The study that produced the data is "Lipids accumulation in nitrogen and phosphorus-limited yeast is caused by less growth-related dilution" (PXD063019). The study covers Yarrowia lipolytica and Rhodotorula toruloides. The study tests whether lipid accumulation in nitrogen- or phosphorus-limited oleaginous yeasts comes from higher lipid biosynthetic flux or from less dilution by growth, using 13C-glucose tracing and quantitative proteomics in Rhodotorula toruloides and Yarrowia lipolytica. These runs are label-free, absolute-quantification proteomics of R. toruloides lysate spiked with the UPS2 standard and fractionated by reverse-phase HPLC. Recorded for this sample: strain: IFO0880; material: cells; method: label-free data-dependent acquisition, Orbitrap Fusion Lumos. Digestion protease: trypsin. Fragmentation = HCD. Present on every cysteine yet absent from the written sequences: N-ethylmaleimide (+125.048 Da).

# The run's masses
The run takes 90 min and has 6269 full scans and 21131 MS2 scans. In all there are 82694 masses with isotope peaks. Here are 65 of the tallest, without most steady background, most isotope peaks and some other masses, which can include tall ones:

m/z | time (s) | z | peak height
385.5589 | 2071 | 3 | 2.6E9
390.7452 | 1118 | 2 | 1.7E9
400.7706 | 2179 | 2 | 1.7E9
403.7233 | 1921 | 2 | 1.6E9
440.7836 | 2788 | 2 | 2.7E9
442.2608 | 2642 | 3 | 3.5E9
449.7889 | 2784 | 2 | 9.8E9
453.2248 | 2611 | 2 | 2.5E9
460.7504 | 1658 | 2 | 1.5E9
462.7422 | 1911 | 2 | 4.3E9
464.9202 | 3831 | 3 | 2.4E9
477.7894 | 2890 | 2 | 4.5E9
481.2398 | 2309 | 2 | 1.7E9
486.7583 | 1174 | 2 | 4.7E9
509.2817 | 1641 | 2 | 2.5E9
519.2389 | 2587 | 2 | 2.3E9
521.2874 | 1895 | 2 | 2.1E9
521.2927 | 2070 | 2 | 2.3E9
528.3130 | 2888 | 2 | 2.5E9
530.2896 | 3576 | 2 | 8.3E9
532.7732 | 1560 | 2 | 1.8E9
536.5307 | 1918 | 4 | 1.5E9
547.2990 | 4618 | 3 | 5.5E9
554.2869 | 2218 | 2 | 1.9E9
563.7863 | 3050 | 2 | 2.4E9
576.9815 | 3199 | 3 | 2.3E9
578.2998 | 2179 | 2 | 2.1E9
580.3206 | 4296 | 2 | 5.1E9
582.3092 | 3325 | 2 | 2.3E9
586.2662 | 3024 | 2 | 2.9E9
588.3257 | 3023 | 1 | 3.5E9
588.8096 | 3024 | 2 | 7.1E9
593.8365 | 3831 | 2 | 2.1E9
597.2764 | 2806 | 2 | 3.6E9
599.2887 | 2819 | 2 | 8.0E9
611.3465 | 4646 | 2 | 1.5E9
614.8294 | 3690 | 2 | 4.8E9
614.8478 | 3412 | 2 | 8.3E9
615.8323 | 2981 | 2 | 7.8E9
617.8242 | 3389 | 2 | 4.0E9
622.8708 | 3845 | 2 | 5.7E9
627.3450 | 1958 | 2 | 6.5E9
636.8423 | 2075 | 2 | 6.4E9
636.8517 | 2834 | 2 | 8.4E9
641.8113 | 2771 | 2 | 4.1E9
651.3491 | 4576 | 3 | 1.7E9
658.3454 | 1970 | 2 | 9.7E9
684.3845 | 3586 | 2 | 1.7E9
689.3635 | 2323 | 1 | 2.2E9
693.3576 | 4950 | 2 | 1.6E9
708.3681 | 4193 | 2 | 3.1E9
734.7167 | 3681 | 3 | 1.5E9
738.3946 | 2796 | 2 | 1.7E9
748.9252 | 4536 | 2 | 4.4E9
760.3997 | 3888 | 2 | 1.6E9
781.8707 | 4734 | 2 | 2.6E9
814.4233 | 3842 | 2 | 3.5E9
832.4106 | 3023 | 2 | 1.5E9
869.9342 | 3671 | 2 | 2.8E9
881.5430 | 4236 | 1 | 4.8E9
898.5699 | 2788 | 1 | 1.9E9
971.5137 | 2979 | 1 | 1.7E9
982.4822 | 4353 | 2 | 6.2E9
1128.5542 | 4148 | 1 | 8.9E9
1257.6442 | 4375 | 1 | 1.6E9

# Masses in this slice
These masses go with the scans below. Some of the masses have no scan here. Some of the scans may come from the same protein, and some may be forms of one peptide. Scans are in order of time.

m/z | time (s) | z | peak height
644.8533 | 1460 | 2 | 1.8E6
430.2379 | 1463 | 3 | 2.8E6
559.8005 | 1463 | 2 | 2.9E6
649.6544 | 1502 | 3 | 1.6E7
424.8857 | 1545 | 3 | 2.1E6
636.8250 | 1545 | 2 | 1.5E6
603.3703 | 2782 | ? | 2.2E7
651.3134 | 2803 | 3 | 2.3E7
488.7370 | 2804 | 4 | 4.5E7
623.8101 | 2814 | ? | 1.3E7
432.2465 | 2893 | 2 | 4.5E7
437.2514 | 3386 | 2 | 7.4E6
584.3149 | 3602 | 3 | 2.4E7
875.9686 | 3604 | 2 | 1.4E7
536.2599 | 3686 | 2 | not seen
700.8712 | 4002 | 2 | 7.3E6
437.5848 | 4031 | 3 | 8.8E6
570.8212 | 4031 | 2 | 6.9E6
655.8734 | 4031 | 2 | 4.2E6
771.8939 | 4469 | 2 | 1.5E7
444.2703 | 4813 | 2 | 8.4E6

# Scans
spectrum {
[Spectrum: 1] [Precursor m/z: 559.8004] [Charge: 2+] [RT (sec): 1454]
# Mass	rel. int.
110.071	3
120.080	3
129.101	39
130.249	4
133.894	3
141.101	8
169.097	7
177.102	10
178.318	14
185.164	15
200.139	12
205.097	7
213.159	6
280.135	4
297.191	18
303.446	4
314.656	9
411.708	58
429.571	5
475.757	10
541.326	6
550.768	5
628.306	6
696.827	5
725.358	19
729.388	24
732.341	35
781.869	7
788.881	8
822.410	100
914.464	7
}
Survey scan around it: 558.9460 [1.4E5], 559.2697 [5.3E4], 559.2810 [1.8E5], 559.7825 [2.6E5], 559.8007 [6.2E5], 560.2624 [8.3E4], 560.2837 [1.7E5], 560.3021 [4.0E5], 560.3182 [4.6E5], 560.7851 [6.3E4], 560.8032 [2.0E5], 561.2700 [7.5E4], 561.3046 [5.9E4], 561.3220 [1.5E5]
Best hit: PAKPPPPSGDR (good)
Matched peaks: 141.10 a(2); 169.10 b(2); 200.14 AK internal; 297.19 b(3); 314.66 y(6)^2; 411.71 y(8)^2; 475.76 y(9)^2; 628.31 y(6); 725.36 y(7); 822.41 y(8)

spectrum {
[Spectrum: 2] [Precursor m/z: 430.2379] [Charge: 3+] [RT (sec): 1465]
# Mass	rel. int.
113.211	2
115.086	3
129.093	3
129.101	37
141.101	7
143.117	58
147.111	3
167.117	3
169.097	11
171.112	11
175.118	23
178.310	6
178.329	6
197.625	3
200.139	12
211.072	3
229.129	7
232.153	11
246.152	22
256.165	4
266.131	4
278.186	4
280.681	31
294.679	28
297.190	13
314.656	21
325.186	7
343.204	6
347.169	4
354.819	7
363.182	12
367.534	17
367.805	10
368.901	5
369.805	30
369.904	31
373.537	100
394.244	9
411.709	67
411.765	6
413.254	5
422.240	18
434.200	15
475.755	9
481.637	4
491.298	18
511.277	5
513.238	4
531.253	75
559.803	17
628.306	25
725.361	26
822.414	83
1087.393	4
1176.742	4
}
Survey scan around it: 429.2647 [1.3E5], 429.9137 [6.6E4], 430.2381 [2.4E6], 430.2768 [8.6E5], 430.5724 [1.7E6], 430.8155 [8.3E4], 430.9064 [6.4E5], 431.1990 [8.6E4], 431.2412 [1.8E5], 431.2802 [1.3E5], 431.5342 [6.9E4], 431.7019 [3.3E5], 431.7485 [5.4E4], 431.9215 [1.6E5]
Against scan 1, the neutral mass is about 170.11 Da heavier. The two peak together, so the shorter may have broken off the longer in the ion source. The peaks in common include that scan's y(6), y(6)^2, y(7), y(8), y(8)^2 and y(9)^2.
Best hit: GLPAKPPPPSGDR (firm)
Matched peaks: 141.10 PA-CO internal; 143.12 a(2); 169.10 PA internal; 171.11 b(2); 175.12 y(1); 200.14 AK internal; 266.13 y(5)^2; 297.19 PAK internal; 314.66 y(6)^2; 347.17 y(3); 363.18 y(7)^2; 373.54 y(11)^3; 394.24 PAKP internal; 411.71 y(8)^2; 434.20 y(4); 475.76 y(9)^2; 491.30 PAKPP internal; 511.28 y(10)^2; 513.24 y(5)-H2O; 531.25 y(5); 559.80 y(11)^2; 628.31 y(6); 725.36 y(7); 822.41 y(8)

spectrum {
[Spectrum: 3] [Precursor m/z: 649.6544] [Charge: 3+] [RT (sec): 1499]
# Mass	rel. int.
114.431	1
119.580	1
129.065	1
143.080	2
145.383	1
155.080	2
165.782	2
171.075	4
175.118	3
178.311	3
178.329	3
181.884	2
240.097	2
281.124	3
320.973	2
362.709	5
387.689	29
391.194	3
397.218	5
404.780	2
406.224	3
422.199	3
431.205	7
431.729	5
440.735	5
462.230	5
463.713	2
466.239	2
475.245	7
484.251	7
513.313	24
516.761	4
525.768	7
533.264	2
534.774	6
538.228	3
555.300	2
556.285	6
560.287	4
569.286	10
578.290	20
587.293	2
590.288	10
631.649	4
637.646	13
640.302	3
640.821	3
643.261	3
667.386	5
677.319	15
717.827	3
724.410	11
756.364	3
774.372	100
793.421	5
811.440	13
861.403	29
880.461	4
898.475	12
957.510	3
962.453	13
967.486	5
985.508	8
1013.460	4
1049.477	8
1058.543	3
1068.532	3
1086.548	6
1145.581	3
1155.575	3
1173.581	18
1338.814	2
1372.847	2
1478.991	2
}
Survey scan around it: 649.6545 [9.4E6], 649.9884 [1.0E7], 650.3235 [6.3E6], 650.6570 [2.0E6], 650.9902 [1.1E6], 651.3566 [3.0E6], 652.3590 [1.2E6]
Best hit: ARATLPGGSSSTSPSGAASER (firm)
Matched peaks: 129.07 GA internal; 143.08 AA internal; 155.08 PG internal; 175.12 y(1); 362.71 b(8)^2; 387.69 y(8)^2; 391.19 y(3); 397.22 b(9)-H2O^2; 406.22 b(9)^2; 422.20 y(9)-H2O^2; 431.21 y(9)^2; 440.74 b(10)-H2O^2; 462.23 y(4); 484.25 b(11)-H2O^2; 513.31 b(5); 533.26 y(5); 534.77 b(12)-H2O^2; 578.29 b(13)-H2O^2; 587.29 b(13)^2; 590.29 y(6); 667.39 b(7); 677.32 y(7); 717.83 y(16)^2; 724.41 b(8); 756.36 y(8)-H2O; 774.37 y(8); 793.42 b(9)-H2O; 811.44 b(9); 861.40 y(9); 880.46 b(10)-H2O; 898.48 b(10); 957.51 a(11); 962.45 y(10); 967.49 b(11)-H2O; 985.51 b(11); 1049.48 y(11); 1068.53 b(12)-H2O; 1086.55 b(12); 1145.58 a(13); 1155.58 b(13)-H2O; 1173.58 b(13)

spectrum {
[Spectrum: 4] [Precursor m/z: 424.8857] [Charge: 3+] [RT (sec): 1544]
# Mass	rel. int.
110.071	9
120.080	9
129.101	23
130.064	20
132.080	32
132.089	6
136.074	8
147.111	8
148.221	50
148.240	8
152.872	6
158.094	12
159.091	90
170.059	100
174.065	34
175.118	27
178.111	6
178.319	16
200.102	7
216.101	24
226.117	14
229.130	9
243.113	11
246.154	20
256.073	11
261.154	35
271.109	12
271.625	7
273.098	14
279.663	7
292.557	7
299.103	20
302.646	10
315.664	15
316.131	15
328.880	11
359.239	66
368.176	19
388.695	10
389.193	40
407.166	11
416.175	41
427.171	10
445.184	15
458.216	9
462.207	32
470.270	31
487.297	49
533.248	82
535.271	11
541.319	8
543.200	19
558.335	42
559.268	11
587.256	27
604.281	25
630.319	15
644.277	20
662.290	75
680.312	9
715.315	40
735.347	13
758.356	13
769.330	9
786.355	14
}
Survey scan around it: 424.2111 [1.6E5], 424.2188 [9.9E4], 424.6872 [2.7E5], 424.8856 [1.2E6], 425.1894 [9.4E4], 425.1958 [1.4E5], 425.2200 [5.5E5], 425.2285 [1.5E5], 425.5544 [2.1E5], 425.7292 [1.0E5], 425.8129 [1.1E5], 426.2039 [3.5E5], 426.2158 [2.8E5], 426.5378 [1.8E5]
Best hit: WRDEQAQLAR (firm)
Matched peaks: 158.09 y(1)-NH3; 159.09 imm(W); 175.12 y(1); 229.13 y(2)-NH3; 246.15 y(2); 359.24 y(3); 458.22 b(3); 470.27 y(4)-NH3; 487.30 y(4); 535.27 y(9)-NH3^2; 558.34 y(5); 587.26 b(4); 715.32 b(5); 758.36 a(6); 769.33 b(6)-NH3; 786.36 b(6)

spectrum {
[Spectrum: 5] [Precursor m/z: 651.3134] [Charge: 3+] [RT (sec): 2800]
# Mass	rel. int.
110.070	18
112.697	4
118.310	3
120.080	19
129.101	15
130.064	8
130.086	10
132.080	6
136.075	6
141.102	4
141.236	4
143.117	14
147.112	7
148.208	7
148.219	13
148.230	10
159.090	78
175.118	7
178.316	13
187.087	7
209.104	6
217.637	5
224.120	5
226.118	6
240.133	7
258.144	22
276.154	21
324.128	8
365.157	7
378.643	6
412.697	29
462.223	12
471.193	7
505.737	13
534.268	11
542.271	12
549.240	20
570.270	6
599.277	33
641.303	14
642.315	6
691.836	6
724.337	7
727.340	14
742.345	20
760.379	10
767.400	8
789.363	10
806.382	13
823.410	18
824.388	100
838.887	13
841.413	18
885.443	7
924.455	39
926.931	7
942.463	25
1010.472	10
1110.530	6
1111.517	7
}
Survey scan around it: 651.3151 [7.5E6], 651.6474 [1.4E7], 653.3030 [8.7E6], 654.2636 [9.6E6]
Best hit: VAFDHATVTWPQHADEK (firm)
Matched peaks: 110.07 imm(H); 120.08 imm(F); 129.10 y(1)-H2O; 130.09 y(1)-NH3; 143.12 a(2); 147.11 y(1); 159.09 imm(W); 187.09 y(3)-H2O^2; 209.10 HA internal; 226.12 PQ internal; 258.14 y(2)-H2O; 276.15 y(2); 324.13 DHA internal; 412.70 y(7)^2; 462.22 y(4); 505.74 y(8)^2; 542.27 a(5); 549.24 PQHAD internal; 570.27 b(5); 599.28 y(5); 641.30 b(6); 691.84 y(12)^2; 724.34 b(7)-H2O; 727.34 y(6); 742.35 b(7); 760.38 y(13)^2; 806.38 y(7)-H2O; 823.41 b(8)-H2O; 824.39 y(7); 838.89 b(15)^2; 841.41 b(8); 924.46 b(9)-H2O; 926.93 y(16)^2; 942.46 b(9); 1010.47 y(8); 1110.53 b(10)-H2O; 1111.52 y(9)

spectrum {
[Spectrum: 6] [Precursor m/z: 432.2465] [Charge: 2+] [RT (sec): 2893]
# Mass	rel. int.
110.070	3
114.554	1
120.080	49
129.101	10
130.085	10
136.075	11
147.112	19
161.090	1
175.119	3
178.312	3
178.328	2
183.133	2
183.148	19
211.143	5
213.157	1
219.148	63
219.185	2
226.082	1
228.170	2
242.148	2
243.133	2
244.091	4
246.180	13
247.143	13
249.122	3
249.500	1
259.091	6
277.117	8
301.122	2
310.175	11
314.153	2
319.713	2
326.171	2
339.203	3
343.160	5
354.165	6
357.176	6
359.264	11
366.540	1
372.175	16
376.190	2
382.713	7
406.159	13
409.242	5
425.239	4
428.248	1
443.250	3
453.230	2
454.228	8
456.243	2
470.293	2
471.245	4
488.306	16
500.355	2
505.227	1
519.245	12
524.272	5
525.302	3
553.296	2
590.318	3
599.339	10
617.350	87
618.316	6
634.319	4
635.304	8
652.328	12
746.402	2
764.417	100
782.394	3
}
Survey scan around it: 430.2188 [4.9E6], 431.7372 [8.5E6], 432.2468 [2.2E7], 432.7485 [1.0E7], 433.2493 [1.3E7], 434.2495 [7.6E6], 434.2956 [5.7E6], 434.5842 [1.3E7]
Best hit: VFEELVK (firm)
Matched peaks: 120.08 imm(F); 129.10 y(1)-H2O; 130.09 y(1)-NH3; 147.11 y(1); 213.16 LV internal; 219.15 a(2); 228.17 y(2)-H2O; 243.13 EL internal; 246.18 y(2); 247.14 b(2); 249.12 FE-CO internal; 259.09 EE internal; 277.12 FE internal; 354.17 EEL-H2O internal; 359.26 y(3); 372.18 EEL internal; 376.19 b(3); 382.71 y(6)^2; 406.16 FEE internal; 470.29 y(4)-H2O; 471.25 EELV internal; 488.31 y(4); 505.23 b(4); 519.25 FEEL internal; 590.32 a(5); 599.34 y(5)-H2O; 617.35 y(5); 618.32 b(5); 746.40 y(6)-H2O; 764.42 y(6)

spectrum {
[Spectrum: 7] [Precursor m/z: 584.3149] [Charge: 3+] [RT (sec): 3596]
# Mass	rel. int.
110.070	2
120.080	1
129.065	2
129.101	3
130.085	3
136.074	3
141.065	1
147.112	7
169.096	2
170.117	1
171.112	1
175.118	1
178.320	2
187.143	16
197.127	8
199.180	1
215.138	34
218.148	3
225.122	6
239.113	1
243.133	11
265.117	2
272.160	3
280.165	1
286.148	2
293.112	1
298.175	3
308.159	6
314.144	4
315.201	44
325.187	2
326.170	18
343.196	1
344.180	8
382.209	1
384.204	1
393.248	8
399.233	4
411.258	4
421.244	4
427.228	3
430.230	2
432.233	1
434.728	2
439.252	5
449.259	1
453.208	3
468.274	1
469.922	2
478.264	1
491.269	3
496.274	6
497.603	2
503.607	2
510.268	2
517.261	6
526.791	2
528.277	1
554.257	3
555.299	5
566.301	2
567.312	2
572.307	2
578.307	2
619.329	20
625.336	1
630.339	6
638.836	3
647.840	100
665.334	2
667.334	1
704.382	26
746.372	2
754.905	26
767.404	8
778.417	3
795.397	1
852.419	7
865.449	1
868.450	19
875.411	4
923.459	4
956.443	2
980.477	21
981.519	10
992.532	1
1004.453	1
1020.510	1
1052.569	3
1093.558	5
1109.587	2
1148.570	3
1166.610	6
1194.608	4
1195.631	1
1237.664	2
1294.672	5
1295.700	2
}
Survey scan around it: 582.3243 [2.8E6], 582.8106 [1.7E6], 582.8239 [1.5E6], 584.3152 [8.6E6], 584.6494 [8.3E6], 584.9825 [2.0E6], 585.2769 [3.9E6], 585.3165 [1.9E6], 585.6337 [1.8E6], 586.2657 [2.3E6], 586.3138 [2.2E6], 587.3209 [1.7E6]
Best hit: ELTLGAGGAITHLSDPAK (firm)
Matched peaks: 110.07 imm(H); 129.07 GA internal; 129.10 y(1)-H2O; 130.09 y(1)-NH3; 147.11 y(1); 169.10 PA internal; 171.11 LG internal; 215.14 a(2); 218.15 y(2); 225.12 b(2)-H2O; 239.11 TH internal; 243.13 b(2); 272.16 TLG internal; 298.18 y(3)-NH3; 315.20 y(3); 326.17 b(3)-H2O; 343.20 TLGA internal; 344.18 b(3); 384.20 y(7)^2; 430.23 y(4); 434.73 y(8)^2; 439.25 b(4)-H2O; 453.21 HLSD internal; 469.92 y(15)^3; 491.27 y(9)^2; 496.27 b(5)-H2O; 503.61 y(16)^3; 517.26 y(5); 526.79 y(10)^2; 555.30 y(11)^2; 567.31 b(6)-H2O; 578.31 precursor-H2O^3; 619.33 y(13)^2; 630.34 y(6); 638.84 y(14)-H2O^2; 647.84 y(14)^2; 704.38 y(15)^2; 754.91 y(16)^2; 767.40 y(7); 868.45 y(8); 1052.57 y(10); 1109.59 y(11); 1166.61 y(12); 1237.66 y(13); 1294.67 y(14)

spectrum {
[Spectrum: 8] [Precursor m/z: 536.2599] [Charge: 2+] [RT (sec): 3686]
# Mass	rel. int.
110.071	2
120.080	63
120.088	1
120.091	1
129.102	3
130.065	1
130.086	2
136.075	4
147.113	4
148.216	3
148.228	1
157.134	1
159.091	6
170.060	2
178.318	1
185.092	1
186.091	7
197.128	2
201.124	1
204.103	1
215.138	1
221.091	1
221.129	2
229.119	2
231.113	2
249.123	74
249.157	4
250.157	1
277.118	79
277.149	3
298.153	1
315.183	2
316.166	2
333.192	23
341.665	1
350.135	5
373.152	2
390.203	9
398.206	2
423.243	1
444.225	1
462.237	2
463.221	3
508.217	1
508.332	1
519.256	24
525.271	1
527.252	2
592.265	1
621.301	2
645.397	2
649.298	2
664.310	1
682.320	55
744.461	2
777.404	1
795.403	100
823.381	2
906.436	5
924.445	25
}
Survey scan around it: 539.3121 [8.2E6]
Best hit: FEIYGEWK (firm)
Matched peaks: 120.08 imm(F); 129.10 y(1)-H2O; 130.09 y(1)-NH3; 136.08 imm(Y); 147.11 y(1); 159.09 imm(W); 221.09 YG internal; 249.12 a(2); 277.12 b(2); 315.18 y(2)-H2O; 316.17 y(2)-NH3; 333.19 y(2); 341.67 y(5)^2; 350.14 YGE internal; 373.15 GEW internal; 390.20 b(3); 398.21 y(6)^2; 444.23 y(3)-H2O; 462.24 y(3); 463.22 EIYG internal; 519.26 y(4); 527.25 precursor-H2O^2; 664.31 y(5)-H2O; 682.32 y(5); 795.40 y(6); 906.44 y(7)-H2O; 924.45 y(7)

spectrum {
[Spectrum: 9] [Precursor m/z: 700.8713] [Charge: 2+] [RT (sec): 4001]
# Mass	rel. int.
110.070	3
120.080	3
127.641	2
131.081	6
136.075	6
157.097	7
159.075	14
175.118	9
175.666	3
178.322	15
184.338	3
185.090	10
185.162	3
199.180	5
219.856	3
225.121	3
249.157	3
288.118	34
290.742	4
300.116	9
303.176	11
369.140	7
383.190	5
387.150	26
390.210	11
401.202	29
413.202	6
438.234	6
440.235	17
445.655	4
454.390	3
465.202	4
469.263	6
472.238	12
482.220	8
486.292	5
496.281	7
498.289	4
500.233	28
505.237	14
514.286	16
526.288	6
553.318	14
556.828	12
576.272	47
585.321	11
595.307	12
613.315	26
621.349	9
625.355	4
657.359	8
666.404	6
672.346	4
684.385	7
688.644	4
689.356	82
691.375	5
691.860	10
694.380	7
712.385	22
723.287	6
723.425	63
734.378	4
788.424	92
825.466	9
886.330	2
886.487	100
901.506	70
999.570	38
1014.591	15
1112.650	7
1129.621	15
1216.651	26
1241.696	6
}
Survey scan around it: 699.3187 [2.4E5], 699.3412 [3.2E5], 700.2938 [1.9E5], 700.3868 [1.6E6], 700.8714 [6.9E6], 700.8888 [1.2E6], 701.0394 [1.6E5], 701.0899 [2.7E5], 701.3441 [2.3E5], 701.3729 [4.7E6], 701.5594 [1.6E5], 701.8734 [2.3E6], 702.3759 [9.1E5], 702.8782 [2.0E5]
Best hit: SPSDLLVLADQSR (firm)
Matched peaks: 157.10 a(2); 175.12 y(1); 185.09 b(2); 300.12 PSD internal; 369.14 b(4)-H2O; 387.15 b(4); 390.21 y(3); 413.20 PSDL internal; 472.24 a(5); 482.22 b(5)-H2O; 500.23 b(5); 505.24 y(4); 526.29 PSDLL internal; 576.27 y(5); 585.32 a(6); 595.31 b(6)-H2O; 613.32 b(6); 625.36 PSDLLV internal; 657.36 y(12)^2; 689.36 y(6); 691.86 precursor-H2O^2; 694.38 b(7)-H2O; 712.39 b(7); 788.42 y(7); 825.47 b(8); 901.51 y(8); 1014.59 y(9); 1129.62 y(10); 1216.65 y(11)

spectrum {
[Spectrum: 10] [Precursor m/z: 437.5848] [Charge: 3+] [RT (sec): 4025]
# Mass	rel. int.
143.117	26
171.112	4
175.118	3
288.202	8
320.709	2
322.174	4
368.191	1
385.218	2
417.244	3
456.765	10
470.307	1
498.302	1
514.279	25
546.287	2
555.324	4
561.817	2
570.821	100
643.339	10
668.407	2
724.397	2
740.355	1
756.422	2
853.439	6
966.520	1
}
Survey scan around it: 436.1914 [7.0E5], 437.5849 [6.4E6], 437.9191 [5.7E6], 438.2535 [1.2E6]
Best hit: GLLDRIPEELR (firm)
Matched peaks: 143.12 a(2); 171.11 b(2); 175.12 y(1); 288.20 y(2); 322.17 y(5)^2; 385.22 LDR internal; 417.24 y(3); 456.77 y(7)^2; 498.30 LLDR internal; 514.28 y(8)^2; 546.29 y(4); 555.32 b(5); 561.82 y(9)-H2O^2; 570.82 y(9)^2; 643.34 y(5); 668.41 b(6); 756.42 y(6)

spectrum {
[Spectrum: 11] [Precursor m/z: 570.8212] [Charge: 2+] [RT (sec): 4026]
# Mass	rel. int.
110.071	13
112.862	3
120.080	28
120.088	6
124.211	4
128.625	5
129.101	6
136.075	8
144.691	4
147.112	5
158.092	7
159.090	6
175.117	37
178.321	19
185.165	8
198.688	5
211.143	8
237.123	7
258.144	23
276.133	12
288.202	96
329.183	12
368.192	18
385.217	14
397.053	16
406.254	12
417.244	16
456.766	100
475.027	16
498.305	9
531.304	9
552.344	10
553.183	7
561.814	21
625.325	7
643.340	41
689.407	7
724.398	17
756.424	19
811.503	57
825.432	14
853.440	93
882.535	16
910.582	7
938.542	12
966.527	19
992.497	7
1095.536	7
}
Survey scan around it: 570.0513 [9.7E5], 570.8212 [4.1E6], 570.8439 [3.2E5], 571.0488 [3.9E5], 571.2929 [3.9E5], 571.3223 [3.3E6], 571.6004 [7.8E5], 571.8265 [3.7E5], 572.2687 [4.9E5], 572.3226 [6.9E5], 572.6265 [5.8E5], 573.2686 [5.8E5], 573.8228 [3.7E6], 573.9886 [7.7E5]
Compared with scan 10, the neutral mass is about 170.10 Da lighter. The two peak together, so the shorter may have broken off the longer in the ion source. Shared peaks include scan 10's y(1), y(2), y(3), y(5), y(6) and y(7)^2. Shifted by that mass: that scan's b(5) to 385.22 (b(3) here), b(6) to 498.31 (b(4) here).
Best hit: LDRIPEELR (firm)
Matched peaks: 158.09 y(1)-NH3; 175.12 y(1); 211.14 IP internal; 288.20 y(2); 368.19 b(3)-NH3; 385.22 b(3); 417.24 y(3); 456.77 y(7)^2; 498.31 b(4); 561.81 precursor-H2O^2; 625.33 y(5)-H2O; 643.34 y(5); 724.40 b(6); 756.42 y(6); 853.44 b(7); 966.53 b(8)

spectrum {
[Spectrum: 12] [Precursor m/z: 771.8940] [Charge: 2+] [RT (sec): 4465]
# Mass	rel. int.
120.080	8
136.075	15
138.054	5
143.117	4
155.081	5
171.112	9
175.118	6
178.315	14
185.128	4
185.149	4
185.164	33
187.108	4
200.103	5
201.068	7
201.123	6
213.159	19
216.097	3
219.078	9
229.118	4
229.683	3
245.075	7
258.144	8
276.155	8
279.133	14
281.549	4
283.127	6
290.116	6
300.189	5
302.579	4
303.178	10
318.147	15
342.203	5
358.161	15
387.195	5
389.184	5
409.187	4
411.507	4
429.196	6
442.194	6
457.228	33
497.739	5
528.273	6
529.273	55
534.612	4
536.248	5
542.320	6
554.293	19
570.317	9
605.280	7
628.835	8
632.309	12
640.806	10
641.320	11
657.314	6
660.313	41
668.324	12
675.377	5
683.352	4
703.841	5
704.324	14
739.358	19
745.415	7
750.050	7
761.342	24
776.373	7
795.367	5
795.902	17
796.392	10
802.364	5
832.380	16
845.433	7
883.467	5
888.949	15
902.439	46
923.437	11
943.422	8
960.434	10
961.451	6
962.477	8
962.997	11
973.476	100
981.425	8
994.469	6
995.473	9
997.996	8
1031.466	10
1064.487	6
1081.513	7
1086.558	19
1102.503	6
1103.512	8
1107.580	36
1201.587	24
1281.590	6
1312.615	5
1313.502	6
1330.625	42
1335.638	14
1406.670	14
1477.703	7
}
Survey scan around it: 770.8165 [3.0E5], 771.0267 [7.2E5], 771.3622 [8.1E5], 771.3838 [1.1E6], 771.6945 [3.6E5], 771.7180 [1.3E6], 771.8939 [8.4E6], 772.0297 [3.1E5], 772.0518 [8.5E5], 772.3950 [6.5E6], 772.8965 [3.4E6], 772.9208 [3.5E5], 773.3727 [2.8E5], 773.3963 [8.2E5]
Best hit: VIEDIAELMPEGAR (firm)
Matched peaks: 175.12 y(1); 185.16 a(2); 213.16 b(2); 303.18 y(3); 342.20 b(3); 358.16 IED internal; 429.20 EDIA internal; 457.23 b(4); 529.27 y(5); 542.32 a(5); 570.32 b(5); 660.31 y(6); 883.47 b(8); 902.44 y(8); 973.48 y(9); 1086.56 y(10); 1201.59 y(11); 1312.62 y(12)-H2O; 1330.63 y(12)

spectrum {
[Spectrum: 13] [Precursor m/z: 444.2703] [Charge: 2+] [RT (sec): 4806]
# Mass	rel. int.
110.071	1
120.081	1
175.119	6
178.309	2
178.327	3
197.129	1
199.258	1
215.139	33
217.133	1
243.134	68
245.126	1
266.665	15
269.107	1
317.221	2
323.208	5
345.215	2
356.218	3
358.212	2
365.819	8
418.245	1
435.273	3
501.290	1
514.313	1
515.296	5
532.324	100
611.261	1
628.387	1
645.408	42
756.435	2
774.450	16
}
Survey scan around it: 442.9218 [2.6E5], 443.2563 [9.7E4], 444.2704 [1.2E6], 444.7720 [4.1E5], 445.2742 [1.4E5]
Best hit: LELPFIR (fair); alternatively LEIPFLR (speculative)
Mass alone cannot separate the I and L versions.
Matched peaks under the best match: 120.08 imm(F); 175.12 y(1); 215.14 a(2); 217.13 PF-CO internal; 243.13 b(2); 245.13 PF internal; 266.67 y(4)^2; 323.21 y(5)^2; 356.22 b(3); 358.21 LPF internal; 418.25 y(3)-NH3; 435.27 y(3); 514.31 y(4)-H2O; 515.30 y(4)-NH3; 532.32 y(4); 628.39 y(5)-NH3; 645.41 y(5); 756.44 y(6)-H2O; 774.45 y(6)

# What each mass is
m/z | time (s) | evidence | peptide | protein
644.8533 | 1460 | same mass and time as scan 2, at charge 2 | GLPAKPPPPSGDR | THO complex subunit 2 (A0A0K3CF41)
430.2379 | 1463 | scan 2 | GLPAKPPPPSGDR | THO complex subunit 2 (A0A0K3CF41)
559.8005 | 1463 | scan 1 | PAKPPPPSGDR | THO complex subunit 2 (A0A0K3CF41)
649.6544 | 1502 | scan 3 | ARATLPGGSSSTSPSGAASER | THO complex subunit 2 (A0A0K3CF41)
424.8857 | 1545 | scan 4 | WRDEQAQLAR | THO complex subunit 2 (A0A0K3CF41)
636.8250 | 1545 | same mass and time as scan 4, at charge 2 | WRDEQAQLAR | THO complex subunit 2 (A0A0K3CF41)
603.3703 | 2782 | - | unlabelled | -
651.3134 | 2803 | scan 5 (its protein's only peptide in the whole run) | VAFDHATVTWPQHADEK | ATP-binding cassette transporter (A0A2T0ABQ6) (rests on one peptide)
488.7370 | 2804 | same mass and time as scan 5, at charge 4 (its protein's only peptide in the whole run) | VAFDHATVTWPQHADEK | ATP-binding cassette transporter (A0A2T0ABQ6) (rests on one peptide)
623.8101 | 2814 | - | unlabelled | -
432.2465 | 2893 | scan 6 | VFEELVK | aminodeoxychorismate synthase (A0A2T0AC74)
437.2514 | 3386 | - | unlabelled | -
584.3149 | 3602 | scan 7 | ELTLGAGGAITHLSDPAK | aminodeoxychorismate synthase (A0A2T0AC74)
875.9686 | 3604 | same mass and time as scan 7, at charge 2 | ELTLGAGGAITHLSDPAK | aminodeoxychorismate synthase (A0A2T0AC74)
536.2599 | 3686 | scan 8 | FEIYGEWK | THO complex subunit 2 (A0A0K3CF41)
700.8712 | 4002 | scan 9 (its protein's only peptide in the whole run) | SPSDLLVLADQSR | RHTO0S04e03092g1_1 (A0A061ANV5) (rests on one peptide)
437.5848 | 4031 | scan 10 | GLLDRIPEELR | RHTO0S05e06590g1_1 (A0A061ASV8)
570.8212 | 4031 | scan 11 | LDRIPEELR | RHTO0S05e06590g1_1 (A0A061ASV8)
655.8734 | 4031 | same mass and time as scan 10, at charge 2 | GLLDRIPEELR | RHTO0S05e06590g1_1 (A0A061ASV8)
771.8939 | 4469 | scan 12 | VIEDIAELMPEGAR | THO complex subunit 2 (A0A0K3CF41)
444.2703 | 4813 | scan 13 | LELPFIR (I or L uncertain) | THO complex subunit 2 (A0A0K3CF41)

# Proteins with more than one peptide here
- Scans 1, 2, 3, 4, 8, 12 and 13: 7 peptides of THO complex subunit 2 (FGENESH: predicted gene_6.356, A0A0K3CF41). These scans cover residues 200-206, 424-433, 692-699, 1114-1127, 1832-1844 and 1871-1891 of its 1998 residues.
- Scans 6 and 7: 2 peptides of aminodeoxychorismate synthase (AAT19DRAFT_13669, A0A2T0AC74). These scans cover residues 293-299 and 741-758 of its 776 residues.
- Scans 10 and 11: 2 peptides of RHTO0S05e06590g1_1 (FGENESH: predicted gene_12.130, A0A061ASV8). These scans cover residues 86-96 of its 275 residues.